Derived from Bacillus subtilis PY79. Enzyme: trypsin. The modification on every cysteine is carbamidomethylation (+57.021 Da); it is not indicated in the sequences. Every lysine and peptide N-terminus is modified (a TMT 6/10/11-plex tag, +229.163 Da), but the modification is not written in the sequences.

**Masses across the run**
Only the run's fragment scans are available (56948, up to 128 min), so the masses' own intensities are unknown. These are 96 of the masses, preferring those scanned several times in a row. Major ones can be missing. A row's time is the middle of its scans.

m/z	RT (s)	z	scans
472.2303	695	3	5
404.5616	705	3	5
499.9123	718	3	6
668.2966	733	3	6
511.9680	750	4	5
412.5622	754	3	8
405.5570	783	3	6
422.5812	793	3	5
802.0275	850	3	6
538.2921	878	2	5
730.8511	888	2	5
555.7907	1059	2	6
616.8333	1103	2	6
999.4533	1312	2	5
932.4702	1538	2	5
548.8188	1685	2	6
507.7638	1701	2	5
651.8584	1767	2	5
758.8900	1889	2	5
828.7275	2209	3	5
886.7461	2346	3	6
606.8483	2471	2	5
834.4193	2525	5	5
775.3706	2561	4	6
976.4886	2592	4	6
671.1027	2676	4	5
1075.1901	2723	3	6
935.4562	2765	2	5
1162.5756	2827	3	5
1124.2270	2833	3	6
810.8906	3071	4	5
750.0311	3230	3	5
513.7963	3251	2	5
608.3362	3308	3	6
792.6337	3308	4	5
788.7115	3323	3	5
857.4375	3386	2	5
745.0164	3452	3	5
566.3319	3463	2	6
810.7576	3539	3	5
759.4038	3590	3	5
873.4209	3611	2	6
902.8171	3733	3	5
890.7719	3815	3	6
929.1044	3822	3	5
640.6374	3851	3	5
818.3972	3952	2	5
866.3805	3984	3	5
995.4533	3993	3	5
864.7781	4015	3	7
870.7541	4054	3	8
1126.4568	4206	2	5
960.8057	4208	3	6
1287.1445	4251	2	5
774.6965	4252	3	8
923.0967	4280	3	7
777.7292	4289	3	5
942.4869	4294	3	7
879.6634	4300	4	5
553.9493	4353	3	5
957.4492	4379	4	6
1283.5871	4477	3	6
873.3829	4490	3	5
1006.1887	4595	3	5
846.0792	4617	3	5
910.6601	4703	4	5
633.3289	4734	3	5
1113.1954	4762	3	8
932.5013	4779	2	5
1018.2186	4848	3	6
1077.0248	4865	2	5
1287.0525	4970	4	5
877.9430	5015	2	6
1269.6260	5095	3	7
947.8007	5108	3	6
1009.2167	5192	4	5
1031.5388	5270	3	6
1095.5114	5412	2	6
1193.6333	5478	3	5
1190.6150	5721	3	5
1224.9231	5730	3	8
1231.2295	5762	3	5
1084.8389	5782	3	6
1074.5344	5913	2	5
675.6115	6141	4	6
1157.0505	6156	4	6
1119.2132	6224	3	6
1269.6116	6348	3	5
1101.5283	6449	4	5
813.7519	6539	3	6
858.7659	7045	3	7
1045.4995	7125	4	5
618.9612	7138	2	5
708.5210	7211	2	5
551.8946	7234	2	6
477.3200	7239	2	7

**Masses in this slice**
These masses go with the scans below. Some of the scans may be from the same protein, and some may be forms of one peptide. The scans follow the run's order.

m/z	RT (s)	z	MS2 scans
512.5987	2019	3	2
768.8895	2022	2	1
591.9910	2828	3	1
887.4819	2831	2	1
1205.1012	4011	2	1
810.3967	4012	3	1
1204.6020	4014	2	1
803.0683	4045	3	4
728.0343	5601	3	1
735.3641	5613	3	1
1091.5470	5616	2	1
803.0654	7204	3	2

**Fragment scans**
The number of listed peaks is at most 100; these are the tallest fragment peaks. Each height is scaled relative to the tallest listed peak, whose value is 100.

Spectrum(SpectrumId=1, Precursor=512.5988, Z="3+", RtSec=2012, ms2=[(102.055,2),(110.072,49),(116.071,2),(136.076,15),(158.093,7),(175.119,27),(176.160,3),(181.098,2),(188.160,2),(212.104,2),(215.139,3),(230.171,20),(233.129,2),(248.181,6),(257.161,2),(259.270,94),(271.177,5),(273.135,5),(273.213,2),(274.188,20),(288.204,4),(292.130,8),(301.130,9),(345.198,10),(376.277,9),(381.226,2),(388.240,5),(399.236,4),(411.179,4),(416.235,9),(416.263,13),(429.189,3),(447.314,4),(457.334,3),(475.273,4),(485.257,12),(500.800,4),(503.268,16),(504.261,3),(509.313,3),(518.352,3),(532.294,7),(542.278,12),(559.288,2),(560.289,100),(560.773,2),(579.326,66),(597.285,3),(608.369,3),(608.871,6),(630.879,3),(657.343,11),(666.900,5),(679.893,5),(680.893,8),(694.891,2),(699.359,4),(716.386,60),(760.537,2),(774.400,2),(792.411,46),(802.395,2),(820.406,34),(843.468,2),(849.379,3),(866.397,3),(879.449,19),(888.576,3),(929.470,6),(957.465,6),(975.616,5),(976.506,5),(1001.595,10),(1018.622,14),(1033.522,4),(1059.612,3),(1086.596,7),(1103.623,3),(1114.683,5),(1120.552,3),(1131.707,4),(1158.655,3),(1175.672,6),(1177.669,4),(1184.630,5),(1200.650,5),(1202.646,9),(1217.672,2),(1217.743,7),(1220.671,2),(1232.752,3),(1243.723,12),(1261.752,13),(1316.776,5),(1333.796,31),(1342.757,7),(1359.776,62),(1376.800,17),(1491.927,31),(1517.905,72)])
Putative peptide: DASGPYHYQLR (confidence 0.99)
Labelled peaks: b(4) (560.289) | y(4) (579.326) | y(5) (716.386) | H immonium (110.072) | a(6) (792.411) | b(6) (820.406) | y(1) (175.119) | intact tag (230.171) | y(6) (879.449) | b(3) (503.268) | Y immonium (136.076) | y(3) (416.263) | b(3)-H2O (485.257) | b(4)-H2O (542.278) | b(5) (657.343) | b(1) (345.198) | b(2) (416.235) | internal YH (301.130) | internal YQ (292.130) | a(4) (532.294) | y(1)-NH3 (158.093) | b(7) (957.465) | a(7) (929.470) | y(2)-NH3 (271.177) | internal YH-CO (273.135) | a(2) (388.240) | y(7) (976.506) | a(3) (475.273) | y(2) (288.204) | y(5)-NH3 (699.359) | y(8) (1033.522) | y(3)-NH3 (399.236) | y(9) (1120.552) | internal HYQ (429.189) | b(6)-H2O (802.395) | b(8)(2+) (560.773)

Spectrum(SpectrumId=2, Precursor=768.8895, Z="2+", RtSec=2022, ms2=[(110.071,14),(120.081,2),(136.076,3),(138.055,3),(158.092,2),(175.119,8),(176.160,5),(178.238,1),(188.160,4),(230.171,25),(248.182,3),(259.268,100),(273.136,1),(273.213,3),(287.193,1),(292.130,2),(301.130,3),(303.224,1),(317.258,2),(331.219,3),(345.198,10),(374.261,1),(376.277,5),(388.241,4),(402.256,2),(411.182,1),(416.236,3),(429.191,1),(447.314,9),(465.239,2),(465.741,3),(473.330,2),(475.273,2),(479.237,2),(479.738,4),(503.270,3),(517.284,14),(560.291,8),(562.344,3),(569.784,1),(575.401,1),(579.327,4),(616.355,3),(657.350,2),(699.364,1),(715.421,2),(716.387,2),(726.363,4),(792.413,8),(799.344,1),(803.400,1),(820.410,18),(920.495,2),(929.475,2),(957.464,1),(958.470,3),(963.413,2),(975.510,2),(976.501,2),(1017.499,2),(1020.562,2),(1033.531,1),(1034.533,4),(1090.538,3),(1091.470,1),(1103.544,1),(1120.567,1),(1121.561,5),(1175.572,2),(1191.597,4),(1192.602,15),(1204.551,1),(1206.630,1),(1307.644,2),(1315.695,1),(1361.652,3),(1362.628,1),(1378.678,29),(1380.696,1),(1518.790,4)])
Putative peptide: DASGPYHYQLR as its M+1 isotope (confidence 0.90)
Labelled peaks: intact tag (230.171) | b(6) (820.410) | y(10) M+1 (1192.602) | H immonium (110.071) | b(1) (345.198) | a(6) (792.413) | b(4) (560.291) | y(1) (175.119) | y(9) M+1 (1121.561) | y(10) (1191.597) | y(8) M+1 (1034.533) | b(7)(2+) M+1 (479.738) | a(2) (388.241) | y(4) (579.327) | b(10) (1361.652) | b(7) M+1 (958.470) | Y immonium (136.076) | b(3) (503.270) | b(2) (416.236) | a(7) (929.475) | b(7)(2+) (479.237) | y(7) (976.501) | a(3) (475.273) | y(5) (716.387) | y(1)-NH3 (158.092) | b(5) (657.350) | b(7) (957.464) | y(8) (1033.531) | y(9) (1120.567) | internal HYQ (429.191) | y(9)-NH3 (1103.544) | y(5)-NH3 (699.364)

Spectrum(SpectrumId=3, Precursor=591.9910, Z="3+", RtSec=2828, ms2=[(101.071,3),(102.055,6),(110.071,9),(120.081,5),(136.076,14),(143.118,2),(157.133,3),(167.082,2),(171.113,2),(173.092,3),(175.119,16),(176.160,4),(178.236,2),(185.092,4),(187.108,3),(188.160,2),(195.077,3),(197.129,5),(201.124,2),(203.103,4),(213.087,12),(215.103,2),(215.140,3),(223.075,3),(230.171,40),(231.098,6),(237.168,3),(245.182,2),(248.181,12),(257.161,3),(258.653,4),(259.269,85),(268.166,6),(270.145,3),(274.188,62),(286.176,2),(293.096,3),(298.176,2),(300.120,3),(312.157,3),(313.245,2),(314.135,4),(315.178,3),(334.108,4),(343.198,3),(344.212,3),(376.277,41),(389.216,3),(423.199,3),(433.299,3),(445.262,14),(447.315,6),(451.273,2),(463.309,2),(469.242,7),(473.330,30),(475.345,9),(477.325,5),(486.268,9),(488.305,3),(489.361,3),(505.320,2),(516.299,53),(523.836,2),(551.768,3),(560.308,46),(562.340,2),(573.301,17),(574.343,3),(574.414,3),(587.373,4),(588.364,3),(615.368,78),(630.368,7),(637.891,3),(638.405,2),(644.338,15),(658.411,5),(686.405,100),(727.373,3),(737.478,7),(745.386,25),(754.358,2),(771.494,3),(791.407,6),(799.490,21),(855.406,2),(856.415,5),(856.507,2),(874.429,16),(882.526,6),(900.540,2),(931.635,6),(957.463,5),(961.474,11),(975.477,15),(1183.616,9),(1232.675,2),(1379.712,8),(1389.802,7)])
Putative peptide: NTAVALTETASPDVR (confidence 0.99)
Labelled peaks: b(5) (686.405) | b(4) (615.368) | y(2) (274.188) | b(3) (516.299) | intact tag (230.171) | y(7) (745.386) | b(6) (799.490) | y(5) (573.301) | y(1) (175.119) | y(8) (874.429) | y(6) (644.338) | y(9) (975.477) | b(2) (445.262) | internal PD (213.087) | y(4) (486.268) | y(4)-NH3 (469.242) | internal TE (231.098) | b(7)-H2O (882.526) | E immonium (102.055) | internal ALT-H2O (268.166) | a(5) (658.411) | y(9)-H2O (957.463) | y(8)-H2O (856.415) | internal LT-H2O (197.129) | internal TE-CO (203.103) | internal SP (185.092) | a(4) (587.373) | a(3) (488.305) | internal PDV (312.157) | internal LT (215.140) | y(7)-H2O (727.373) | y(3) (389.216) | y(2)-NH3 (257.161) | b(1) (344.212) | internal DV-CO (187.108) | internal TAVA (343.198) | internal TA (173.092) | internal SPD (300.120) | a(6) (771.494) | internal AV (171.113) | internal DV (215.103) | internal AV-CO (143.118) | internal ALT (286.176) | b(7) (900.540) | internal SP-H2O (167.082)

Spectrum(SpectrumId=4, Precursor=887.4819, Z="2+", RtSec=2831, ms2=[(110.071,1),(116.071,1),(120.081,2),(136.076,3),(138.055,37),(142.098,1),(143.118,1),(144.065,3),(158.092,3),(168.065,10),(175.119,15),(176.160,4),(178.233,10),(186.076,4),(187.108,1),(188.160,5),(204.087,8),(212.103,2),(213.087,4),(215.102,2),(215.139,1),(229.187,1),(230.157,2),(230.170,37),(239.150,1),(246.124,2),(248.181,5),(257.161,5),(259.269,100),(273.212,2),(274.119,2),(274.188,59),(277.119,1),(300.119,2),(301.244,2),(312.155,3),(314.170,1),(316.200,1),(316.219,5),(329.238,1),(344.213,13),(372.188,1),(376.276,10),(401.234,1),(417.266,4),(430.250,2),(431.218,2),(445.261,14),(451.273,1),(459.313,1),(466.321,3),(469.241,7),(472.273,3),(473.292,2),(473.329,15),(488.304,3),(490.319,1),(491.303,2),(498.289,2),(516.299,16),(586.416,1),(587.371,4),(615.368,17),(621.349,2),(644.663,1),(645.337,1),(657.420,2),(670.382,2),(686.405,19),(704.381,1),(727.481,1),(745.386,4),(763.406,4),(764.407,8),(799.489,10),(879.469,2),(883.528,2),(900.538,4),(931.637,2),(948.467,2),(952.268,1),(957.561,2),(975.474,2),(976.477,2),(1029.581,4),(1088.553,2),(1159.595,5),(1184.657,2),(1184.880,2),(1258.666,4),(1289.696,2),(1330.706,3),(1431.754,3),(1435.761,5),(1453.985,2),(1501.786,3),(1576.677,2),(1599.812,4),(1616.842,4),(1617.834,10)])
Same neutral mass as scan 3, at another charge and at about the same time. Recurring here: scan 3's b(4), b(5), b(6), b(7), y(1), y(2), y(7) and y(9).
Putative peptide: NTAVALTETASPDVR (confidence 0.99)
Labelled peaks: y(2) (274.188) | intact tag (230.170) | b(5) (686.405) | b(4) (615.368) | b(3) (516.299) | y(1) (175.119) | b(2) (445.261) | b(1) (344.213) | b(6) (799.489) | y(4)-NH3 (469.241) | a(1) (316.219) | y(11) (1159.595) | y(2)-NH3 (257.161) | b(8) (1029.581) | a(2) (417.266) | y(7) (745.386) | b(7) (900.538) | a(4) (587.371) | y(12) (1258.666) | y(1)-NH3 (158.092) | a(3) (488.304) | internal PDV (312.155) | y(9) M+1 (976.477) | y(9) (975.474) | y(10) (1088.553) | b(3)-H2O (498.289) | internal SPD (300.119) | y(3)-NH3 (372.188)

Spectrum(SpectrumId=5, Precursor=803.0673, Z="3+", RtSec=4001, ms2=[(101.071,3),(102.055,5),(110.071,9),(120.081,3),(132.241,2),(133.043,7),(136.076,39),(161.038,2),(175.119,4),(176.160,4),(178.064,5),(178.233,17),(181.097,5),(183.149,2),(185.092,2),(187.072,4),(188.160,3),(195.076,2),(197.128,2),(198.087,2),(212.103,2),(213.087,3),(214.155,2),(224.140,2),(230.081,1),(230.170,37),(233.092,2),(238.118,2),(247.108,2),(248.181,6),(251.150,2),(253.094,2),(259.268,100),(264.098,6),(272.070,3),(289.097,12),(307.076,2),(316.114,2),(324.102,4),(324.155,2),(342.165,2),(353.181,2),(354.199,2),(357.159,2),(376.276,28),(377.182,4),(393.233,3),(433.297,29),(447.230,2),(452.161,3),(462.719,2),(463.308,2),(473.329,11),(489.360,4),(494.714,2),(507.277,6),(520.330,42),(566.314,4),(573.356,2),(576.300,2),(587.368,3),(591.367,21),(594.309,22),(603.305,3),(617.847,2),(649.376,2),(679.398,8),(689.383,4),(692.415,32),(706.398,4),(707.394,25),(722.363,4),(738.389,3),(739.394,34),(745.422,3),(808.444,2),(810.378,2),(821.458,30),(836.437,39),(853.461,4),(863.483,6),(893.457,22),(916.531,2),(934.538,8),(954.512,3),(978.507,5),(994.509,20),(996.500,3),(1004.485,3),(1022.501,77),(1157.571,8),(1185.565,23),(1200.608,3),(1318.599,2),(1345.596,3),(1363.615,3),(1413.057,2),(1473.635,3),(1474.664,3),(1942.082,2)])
Putative peptide: YNSIEGEYCQIETASGK (confidence 0.99)
Labelled peaks: b(7) (1022.501) | y(3) (520.330) | Y immonium (136.076) | b(5) (836.437) | intact tag (230.170) | y(5) (692.415) | y(6) (821.458) | y(2) (433.297) | y(1) (376.276) | b(4) (707.394) | b(8) (1185.565) | b(6) (893.457) | b(3) (594.309) | y(4) (591.367) | a(7) (994.509) | internal CQ (289.097) | y(7) (934.538) | a(8) (1157.571) | a(4) (679.398) | C(cam) immonium (133.043) | b(2) (507.277) | E immonium (102.055) | b(4)-H2O (689.383) | internal EG (187.072) | internal YC (324.102) | a(3) (566.314) | b(1) (393.233) | Q immonium (101.071) | b(7)-H2O (1004.485) | internal YCQ (452.161) | y(9)-NH3(2+) (603.305) | b(9) (1345.596) | a(5) (808.444) | b(3)-H2O (576.300) | y(7)-H2O (916.531) | internal EGE (316.114) | y(4)-H2O (573.356)

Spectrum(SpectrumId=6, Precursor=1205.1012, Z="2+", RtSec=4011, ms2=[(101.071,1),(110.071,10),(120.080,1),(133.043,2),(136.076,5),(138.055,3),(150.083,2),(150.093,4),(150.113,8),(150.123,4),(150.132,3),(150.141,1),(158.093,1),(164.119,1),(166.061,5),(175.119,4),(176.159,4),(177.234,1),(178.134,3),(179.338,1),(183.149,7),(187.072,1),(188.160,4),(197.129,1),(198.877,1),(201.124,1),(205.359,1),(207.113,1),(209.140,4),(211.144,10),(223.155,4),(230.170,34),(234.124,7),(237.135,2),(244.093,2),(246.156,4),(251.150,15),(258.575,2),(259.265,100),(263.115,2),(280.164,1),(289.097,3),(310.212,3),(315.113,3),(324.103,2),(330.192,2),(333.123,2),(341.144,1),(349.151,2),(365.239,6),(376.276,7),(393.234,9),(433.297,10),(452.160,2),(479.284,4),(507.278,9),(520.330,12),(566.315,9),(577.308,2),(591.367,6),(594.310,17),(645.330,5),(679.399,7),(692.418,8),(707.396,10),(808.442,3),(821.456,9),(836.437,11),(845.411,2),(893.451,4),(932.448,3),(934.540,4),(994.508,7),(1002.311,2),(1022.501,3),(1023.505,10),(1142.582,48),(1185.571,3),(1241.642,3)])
Putative peptide: YNSIEGEYCQIETASGK as its M+2 isotope (confidence 0.99)
Labelled peaks: intact tag (230.170) | b(3) (594.310) | y(3) (520.330) | b(5) (836.437) | b(7) M+1 (1023.505) | b(4) (707.396) | y(2) (433.297) | y(6) (821.456) | b(2) (507.278) | a(3) (566.315) | b(1) (393.234) | y(5) (692.418) | a(4) (679.399) | y(1) (376.276) | a(7) (994.508) | a(1) (365.239) | y(4) (591.367) | Y immonium (136.076) | y(7) (934.540) | b(6) (893.451) | a(2) (479.284) | b(7) (1022.501) | b(8) (1185.571) | a(5) (808.442) | internal YCQ (452.160) | C(cam) immonium (133.043) | Q immonium (101.071)

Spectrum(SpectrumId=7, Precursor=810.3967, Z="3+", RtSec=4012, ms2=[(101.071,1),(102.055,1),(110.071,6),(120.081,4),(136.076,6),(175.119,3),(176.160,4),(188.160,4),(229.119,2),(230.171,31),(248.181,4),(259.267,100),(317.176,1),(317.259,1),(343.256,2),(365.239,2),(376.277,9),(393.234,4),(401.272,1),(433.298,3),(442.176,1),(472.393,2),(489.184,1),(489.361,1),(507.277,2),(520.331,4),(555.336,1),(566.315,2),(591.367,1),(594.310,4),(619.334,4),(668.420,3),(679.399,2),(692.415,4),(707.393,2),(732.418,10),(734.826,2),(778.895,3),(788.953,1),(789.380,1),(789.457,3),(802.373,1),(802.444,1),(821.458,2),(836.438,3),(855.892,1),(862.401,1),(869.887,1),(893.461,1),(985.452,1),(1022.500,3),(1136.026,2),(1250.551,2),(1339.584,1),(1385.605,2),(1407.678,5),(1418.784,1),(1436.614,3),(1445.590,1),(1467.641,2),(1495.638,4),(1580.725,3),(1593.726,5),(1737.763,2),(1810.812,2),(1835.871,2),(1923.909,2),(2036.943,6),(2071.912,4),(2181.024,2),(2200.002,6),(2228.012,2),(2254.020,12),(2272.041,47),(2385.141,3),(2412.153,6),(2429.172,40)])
Putative peptide: unknown

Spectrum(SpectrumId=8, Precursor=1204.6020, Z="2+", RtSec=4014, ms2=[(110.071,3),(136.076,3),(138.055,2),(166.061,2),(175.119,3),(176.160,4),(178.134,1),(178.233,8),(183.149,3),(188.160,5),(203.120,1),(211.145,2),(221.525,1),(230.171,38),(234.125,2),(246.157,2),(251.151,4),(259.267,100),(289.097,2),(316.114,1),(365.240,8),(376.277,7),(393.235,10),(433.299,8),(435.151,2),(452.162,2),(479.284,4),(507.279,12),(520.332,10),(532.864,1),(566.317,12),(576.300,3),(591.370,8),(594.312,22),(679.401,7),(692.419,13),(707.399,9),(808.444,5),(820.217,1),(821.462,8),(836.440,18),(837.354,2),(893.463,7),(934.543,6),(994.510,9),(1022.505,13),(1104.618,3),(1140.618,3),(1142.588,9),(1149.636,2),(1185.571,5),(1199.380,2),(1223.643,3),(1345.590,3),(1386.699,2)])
Putative peptide: YNSIEGEYCQIETASGK as its M+1 isotope (confidence 0.98)
Labelled peaks: intact tag (230.171) | b(3) (594.312) | b(5) (836.440) | b(7) (1022.505) | y(5) (692.419) | b(2) (507.279) | a(3) (566.317) | b(1) (393.235) | y(3) (520.332) | b(4) (707.399) | a(7) (994.510) | y(4) (591.370) | y(2) (433.299) | a(1) (365.240) | y(6) (821.462) | y(1) (376.277) | a(4) (679.401) | b(6) (893.463) | y(7) (934.543) | a(5) (808.444) | b(8) (1185.571) | a(2) (479.284) | Y immonium (136.076) | b(3)-H2O (576.300) | b(9) (1345.590) | internal CQ (289.097) | internal YCQ (452.162) | internal EGE (316.114)

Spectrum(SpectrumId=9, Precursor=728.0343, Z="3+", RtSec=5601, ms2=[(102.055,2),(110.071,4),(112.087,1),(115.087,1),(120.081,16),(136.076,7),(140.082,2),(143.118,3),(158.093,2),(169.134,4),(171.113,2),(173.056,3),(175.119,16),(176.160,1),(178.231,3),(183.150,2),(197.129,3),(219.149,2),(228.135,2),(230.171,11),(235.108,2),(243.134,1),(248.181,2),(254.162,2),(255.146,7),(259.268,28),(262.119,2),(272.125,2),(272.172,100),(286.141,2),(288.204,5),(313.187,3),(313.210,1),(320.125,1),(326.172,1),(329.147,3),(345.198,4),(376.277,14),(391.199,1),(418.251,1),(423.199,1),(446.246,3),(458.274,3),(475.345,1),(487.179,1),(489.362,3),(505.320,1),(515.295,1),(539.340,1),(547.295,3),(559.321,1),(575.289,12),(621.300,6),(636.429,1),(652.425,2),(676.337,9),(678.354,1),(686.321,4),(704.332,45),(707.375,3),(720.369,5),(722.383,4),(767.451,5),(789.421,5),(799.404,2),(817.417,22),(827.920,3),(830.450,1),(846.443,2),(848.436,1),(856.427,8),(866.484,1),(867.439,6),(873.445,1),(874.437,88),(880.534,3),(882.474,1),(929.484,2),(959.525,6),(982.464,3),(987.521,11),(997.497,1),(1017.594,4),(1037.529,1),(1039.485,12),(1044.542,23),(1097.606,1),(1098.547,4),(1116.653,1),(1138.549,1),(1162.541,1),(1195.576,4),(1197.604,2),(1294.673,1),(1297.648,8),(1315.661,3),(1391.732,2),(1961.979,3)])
Putative peptide: DTEELGIGVGDFVSFDPR (confidence 0.99)
Labelled peaks: y(2) (272.172) | b(6) (874.437) | b(4) (704.332) | b(8) (1044.542) | b(5) (817.417) | F immonium (120.081) | y(1) (175.119) | b(3) (575.289) | y(9) (1039.485) | intact tag (230.171) | b(7) (987.521) | a(4) (676.337) | b(11)-H2O (1297.648) | b(6)-H2O (856.427) | y(2)-NH3 (255.146) | y(5) (621.300) | y(7) (867.439) | a(7) (959.525) | y(6) (720.369) | a(5) (789.421) | y(11) (1195.576) | b(1) (345.198) | b(4)-H2O (686.321) | b(11) (1315.661) | internal LG-CO (143.118) | internal GD (173.056) | a(3) (547.295) | b(2) (446.246) | y(8) (982.464) | internal GVGD (329.147) | y(1)-NH3 (158.093) | internal LG (171.113) | y(2)-H2O (254.162) | internal VGD (272.125) | a(6) (846.443) | E immonium (102.055) | internal GIG (228.135) | b(5)-H2O (799.404) | internal SF (235.108) | internal EL (243.134) | internal GDF (320.125) | y(10) (1138.549) | R-NH3 immonium (112.087) | a(2) (418.251)

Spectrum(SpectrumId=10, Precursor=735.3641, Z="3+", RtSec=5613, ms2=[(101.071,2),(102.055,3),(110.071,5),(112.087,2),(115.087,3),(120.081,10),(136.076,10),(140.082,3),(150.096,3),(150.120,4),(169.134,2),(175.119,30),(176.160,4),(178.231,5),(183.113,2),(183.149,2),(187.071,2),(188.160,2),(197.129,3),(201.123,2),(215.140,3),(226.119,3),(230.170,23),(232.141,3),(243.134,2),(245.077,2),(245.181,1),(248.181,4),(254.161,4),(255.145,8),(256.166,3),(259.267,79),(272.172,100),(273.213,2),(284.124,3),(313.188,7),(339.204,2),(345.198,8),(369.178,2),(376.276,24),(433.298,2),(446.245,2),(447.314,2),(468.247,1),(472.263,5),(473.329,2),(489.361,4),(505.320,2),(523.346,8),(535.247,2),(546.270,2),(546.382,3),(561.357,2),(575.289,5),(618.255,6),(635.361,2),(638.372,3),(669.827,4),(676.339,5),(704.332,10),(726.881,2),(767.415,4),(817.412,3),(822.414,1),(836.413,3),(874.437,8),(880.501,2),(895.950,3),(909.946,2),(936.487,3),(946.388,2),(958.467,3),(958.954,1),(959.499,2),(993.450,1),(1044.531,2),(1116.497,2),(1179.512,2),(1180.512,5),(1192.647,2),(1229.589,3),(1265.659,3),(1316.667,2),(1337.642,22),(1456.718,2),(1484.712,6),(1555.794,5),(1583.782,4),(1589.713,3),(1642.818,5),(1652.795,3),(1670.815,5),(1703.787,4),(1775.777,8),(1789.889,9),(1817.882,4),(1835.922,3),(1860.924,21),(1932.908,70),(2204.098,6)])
Against scan 9, the neutral mass is about 21.99 Da heavier. The peaks in common include scan 9's b(1), b(2), b(3), b(4), b(5), b(6), y(1) and y(2). Moved by the same mass: scan 9's b(11) to 1337.642.
Putative peptide: DTEELGIGVGDFVSFDPR with a sodium ion in place of a proton (+21.982 Da) (unlocalised) (confidence 0.90)
Labelled peaks: y(2) (272.172) | b(16) (1932.908) | y(1) (175.119) | intact tag (230.170) | b(11) (1337.642) | b(4) (704.332) | F immonium (120.081) | a(15) (1789.889) | b(1) (345.198) | y(2)-NH3 (255.145) | b(6) (874.437) | b(12) (1484.712) | a(14) (1642.818) | b(3) (575.289) | a(4) (676.339) | a(13) (1555.794) | b(14) (1670.815) | b(13) (1583.782) | b(15) (1817.882) | y(2)-H2O (254.161) | E immonium (102.055) | internal EL-CO (215.140) | b(14)-H2O (1652.795) | b(5) (817.412) | R-NH3 immonium (112.087) | a(12) (1456.718) | internal EL (243.134) | b(2) (446.245)

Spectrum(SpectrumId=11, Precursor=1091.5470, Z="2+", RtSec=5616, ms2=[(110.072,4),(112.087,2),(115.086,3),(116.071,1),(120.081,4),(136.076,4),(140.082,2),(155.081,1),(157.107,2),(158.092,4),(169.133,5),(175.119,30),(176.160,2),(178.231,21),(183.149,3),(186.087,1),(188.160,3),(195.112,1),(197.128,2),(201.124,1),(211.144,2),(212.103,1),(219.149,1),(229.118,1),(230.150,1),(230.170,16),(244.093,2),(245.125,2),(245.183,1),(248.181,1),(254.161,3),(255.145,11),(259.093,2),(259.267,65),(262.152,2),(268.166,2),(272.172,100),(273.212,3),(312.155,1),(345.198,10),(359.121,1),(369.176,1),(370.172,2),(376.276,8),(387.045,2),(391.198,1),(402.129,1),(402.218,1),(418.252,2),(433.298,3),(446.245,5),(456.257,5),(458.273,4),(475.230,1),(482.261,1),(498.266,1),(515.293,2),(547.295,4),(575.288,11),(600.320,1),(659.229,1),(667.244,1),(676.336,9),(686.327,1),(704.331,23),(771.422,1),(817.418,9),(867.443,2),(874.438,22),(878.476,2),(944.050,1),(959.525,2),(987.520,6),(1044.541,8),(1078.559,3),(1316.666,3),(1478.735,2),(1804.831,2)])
Same neutral mass as scan 9, in a different charge state and at about the same time. Recurring here: scan 9's b(4), b(5), b(6), b(7), b(8), y(1), y(2) and y(7).
Putative peptide: DTEELGIGVGDFVSFDPR (confidence 0.99)
Labelled peaks: y(2) (272.172) | y(1) (175.119) | b(4) (704.331) | b(6) (874.438) | intact tag (230.170) | b(3) (575.288) | y(2)-NH3 (255.145) | b(1) (345.198) | a(4) (676.336) | b(5) (817.418) | b(8) (1044.541) | b(7) (987.520) | b(2) (446.245) | y(1)-NH3 (158.092) | a(3) (547.295) | F immonium (120.081) | y(2)-H2O (254.161) | a(7) (959.525) | a(2) (418.252) | R-NH3 immonium (112.087) | y(3)-NH3 (370.172) | y(1)-H2O (157.107) | internal EE (259.093) | y(7) (867.443) | b(4)-H2O (686.327)

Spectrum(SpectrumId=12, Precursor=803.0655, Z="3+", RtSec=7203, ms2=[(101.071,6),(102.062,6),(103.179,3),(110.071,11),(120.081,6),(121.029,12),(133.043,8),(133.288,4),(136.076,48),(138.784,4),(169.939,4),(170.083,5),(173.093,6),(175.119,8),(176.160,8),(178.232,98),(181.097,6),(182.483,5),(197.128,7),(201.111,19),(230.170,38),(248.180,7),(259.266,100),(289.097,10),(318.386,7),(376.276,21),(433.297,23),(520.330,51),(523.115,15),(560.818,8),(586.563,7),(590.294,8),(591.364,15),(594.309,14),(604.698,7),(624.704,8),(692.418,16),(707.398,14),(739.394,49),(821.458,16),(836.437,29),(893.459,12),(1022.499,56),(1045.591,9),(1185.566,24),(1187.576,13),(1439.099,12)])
Same precursor as scan 5, but 53 min later. The peaks in common include scan 5's b(7), b(8), y(1), y(2), y(3), y(4), y(5) and y(6).
Putative peptide: YNSIEGEYCQIETASGK (confidence 0.99)
Labelled peaks: b(7) (1022.499) | y(3) (520.330) | Y immonium (136.076) | intact tag (230.170) | b(5) (836.437) | b(8) (1185.566) | y(2) (433.297) | y(1) (376.276) | y(6) (821.458) | y(5) (692.418) | y(4) (591.364) | b(3) (594.309) | b(4) (707.398) | b(6) (893.459) | internal CQ (289.097) | C(cam) immonium (133.043) | Q immonium (101.071) | internal TA (173.093)

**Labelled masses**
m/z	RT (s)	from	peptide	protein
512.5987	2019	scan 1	DASGPYHYQLR	yhfE
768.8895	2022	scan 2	DASGPYHYQLR as its M+1 isotope	yhfE
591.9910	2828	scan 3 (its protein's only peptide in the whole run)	NTAVALTETASPDVR	yraF (rests on one peptide)
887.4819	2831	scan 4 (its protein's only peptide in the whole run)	NTAVALTETASPDVR	yraF (rests on one peptide)
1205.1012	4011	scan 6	YNSIEGEYCQIETASGK as its M+2 isotope	yhfE
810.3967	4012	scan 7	unassigned	-
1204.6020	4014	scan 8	YNSIEGEYCQIETASGK as its M+1 isotope	yhfE
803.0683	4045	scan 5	YNSIEGEYCQIETASGK	yhfE
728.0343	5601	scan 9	DTEELGIGVGDFVSFDPR	yhfE
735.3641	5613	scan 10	DTEELGIGVGDFVSFDPR with a sodium ion in place of a proton (+21.982 Da) (unlocalised)	yhfE
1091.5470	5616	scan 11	DTEELGIGVGDFVSFDPR	yhfE
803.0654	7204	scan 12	YNSIEGEYCQIETASGK	yhfE

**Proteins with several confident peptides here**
- Scans 1, 2, 5, 6, 8, 9, 10, 11 and 12: 3 peptides of Putative aminopeptidase YhfE (yhfE, O07603). These scans cover residues 95-111, 153-170 and 261-271 of its 346 residues.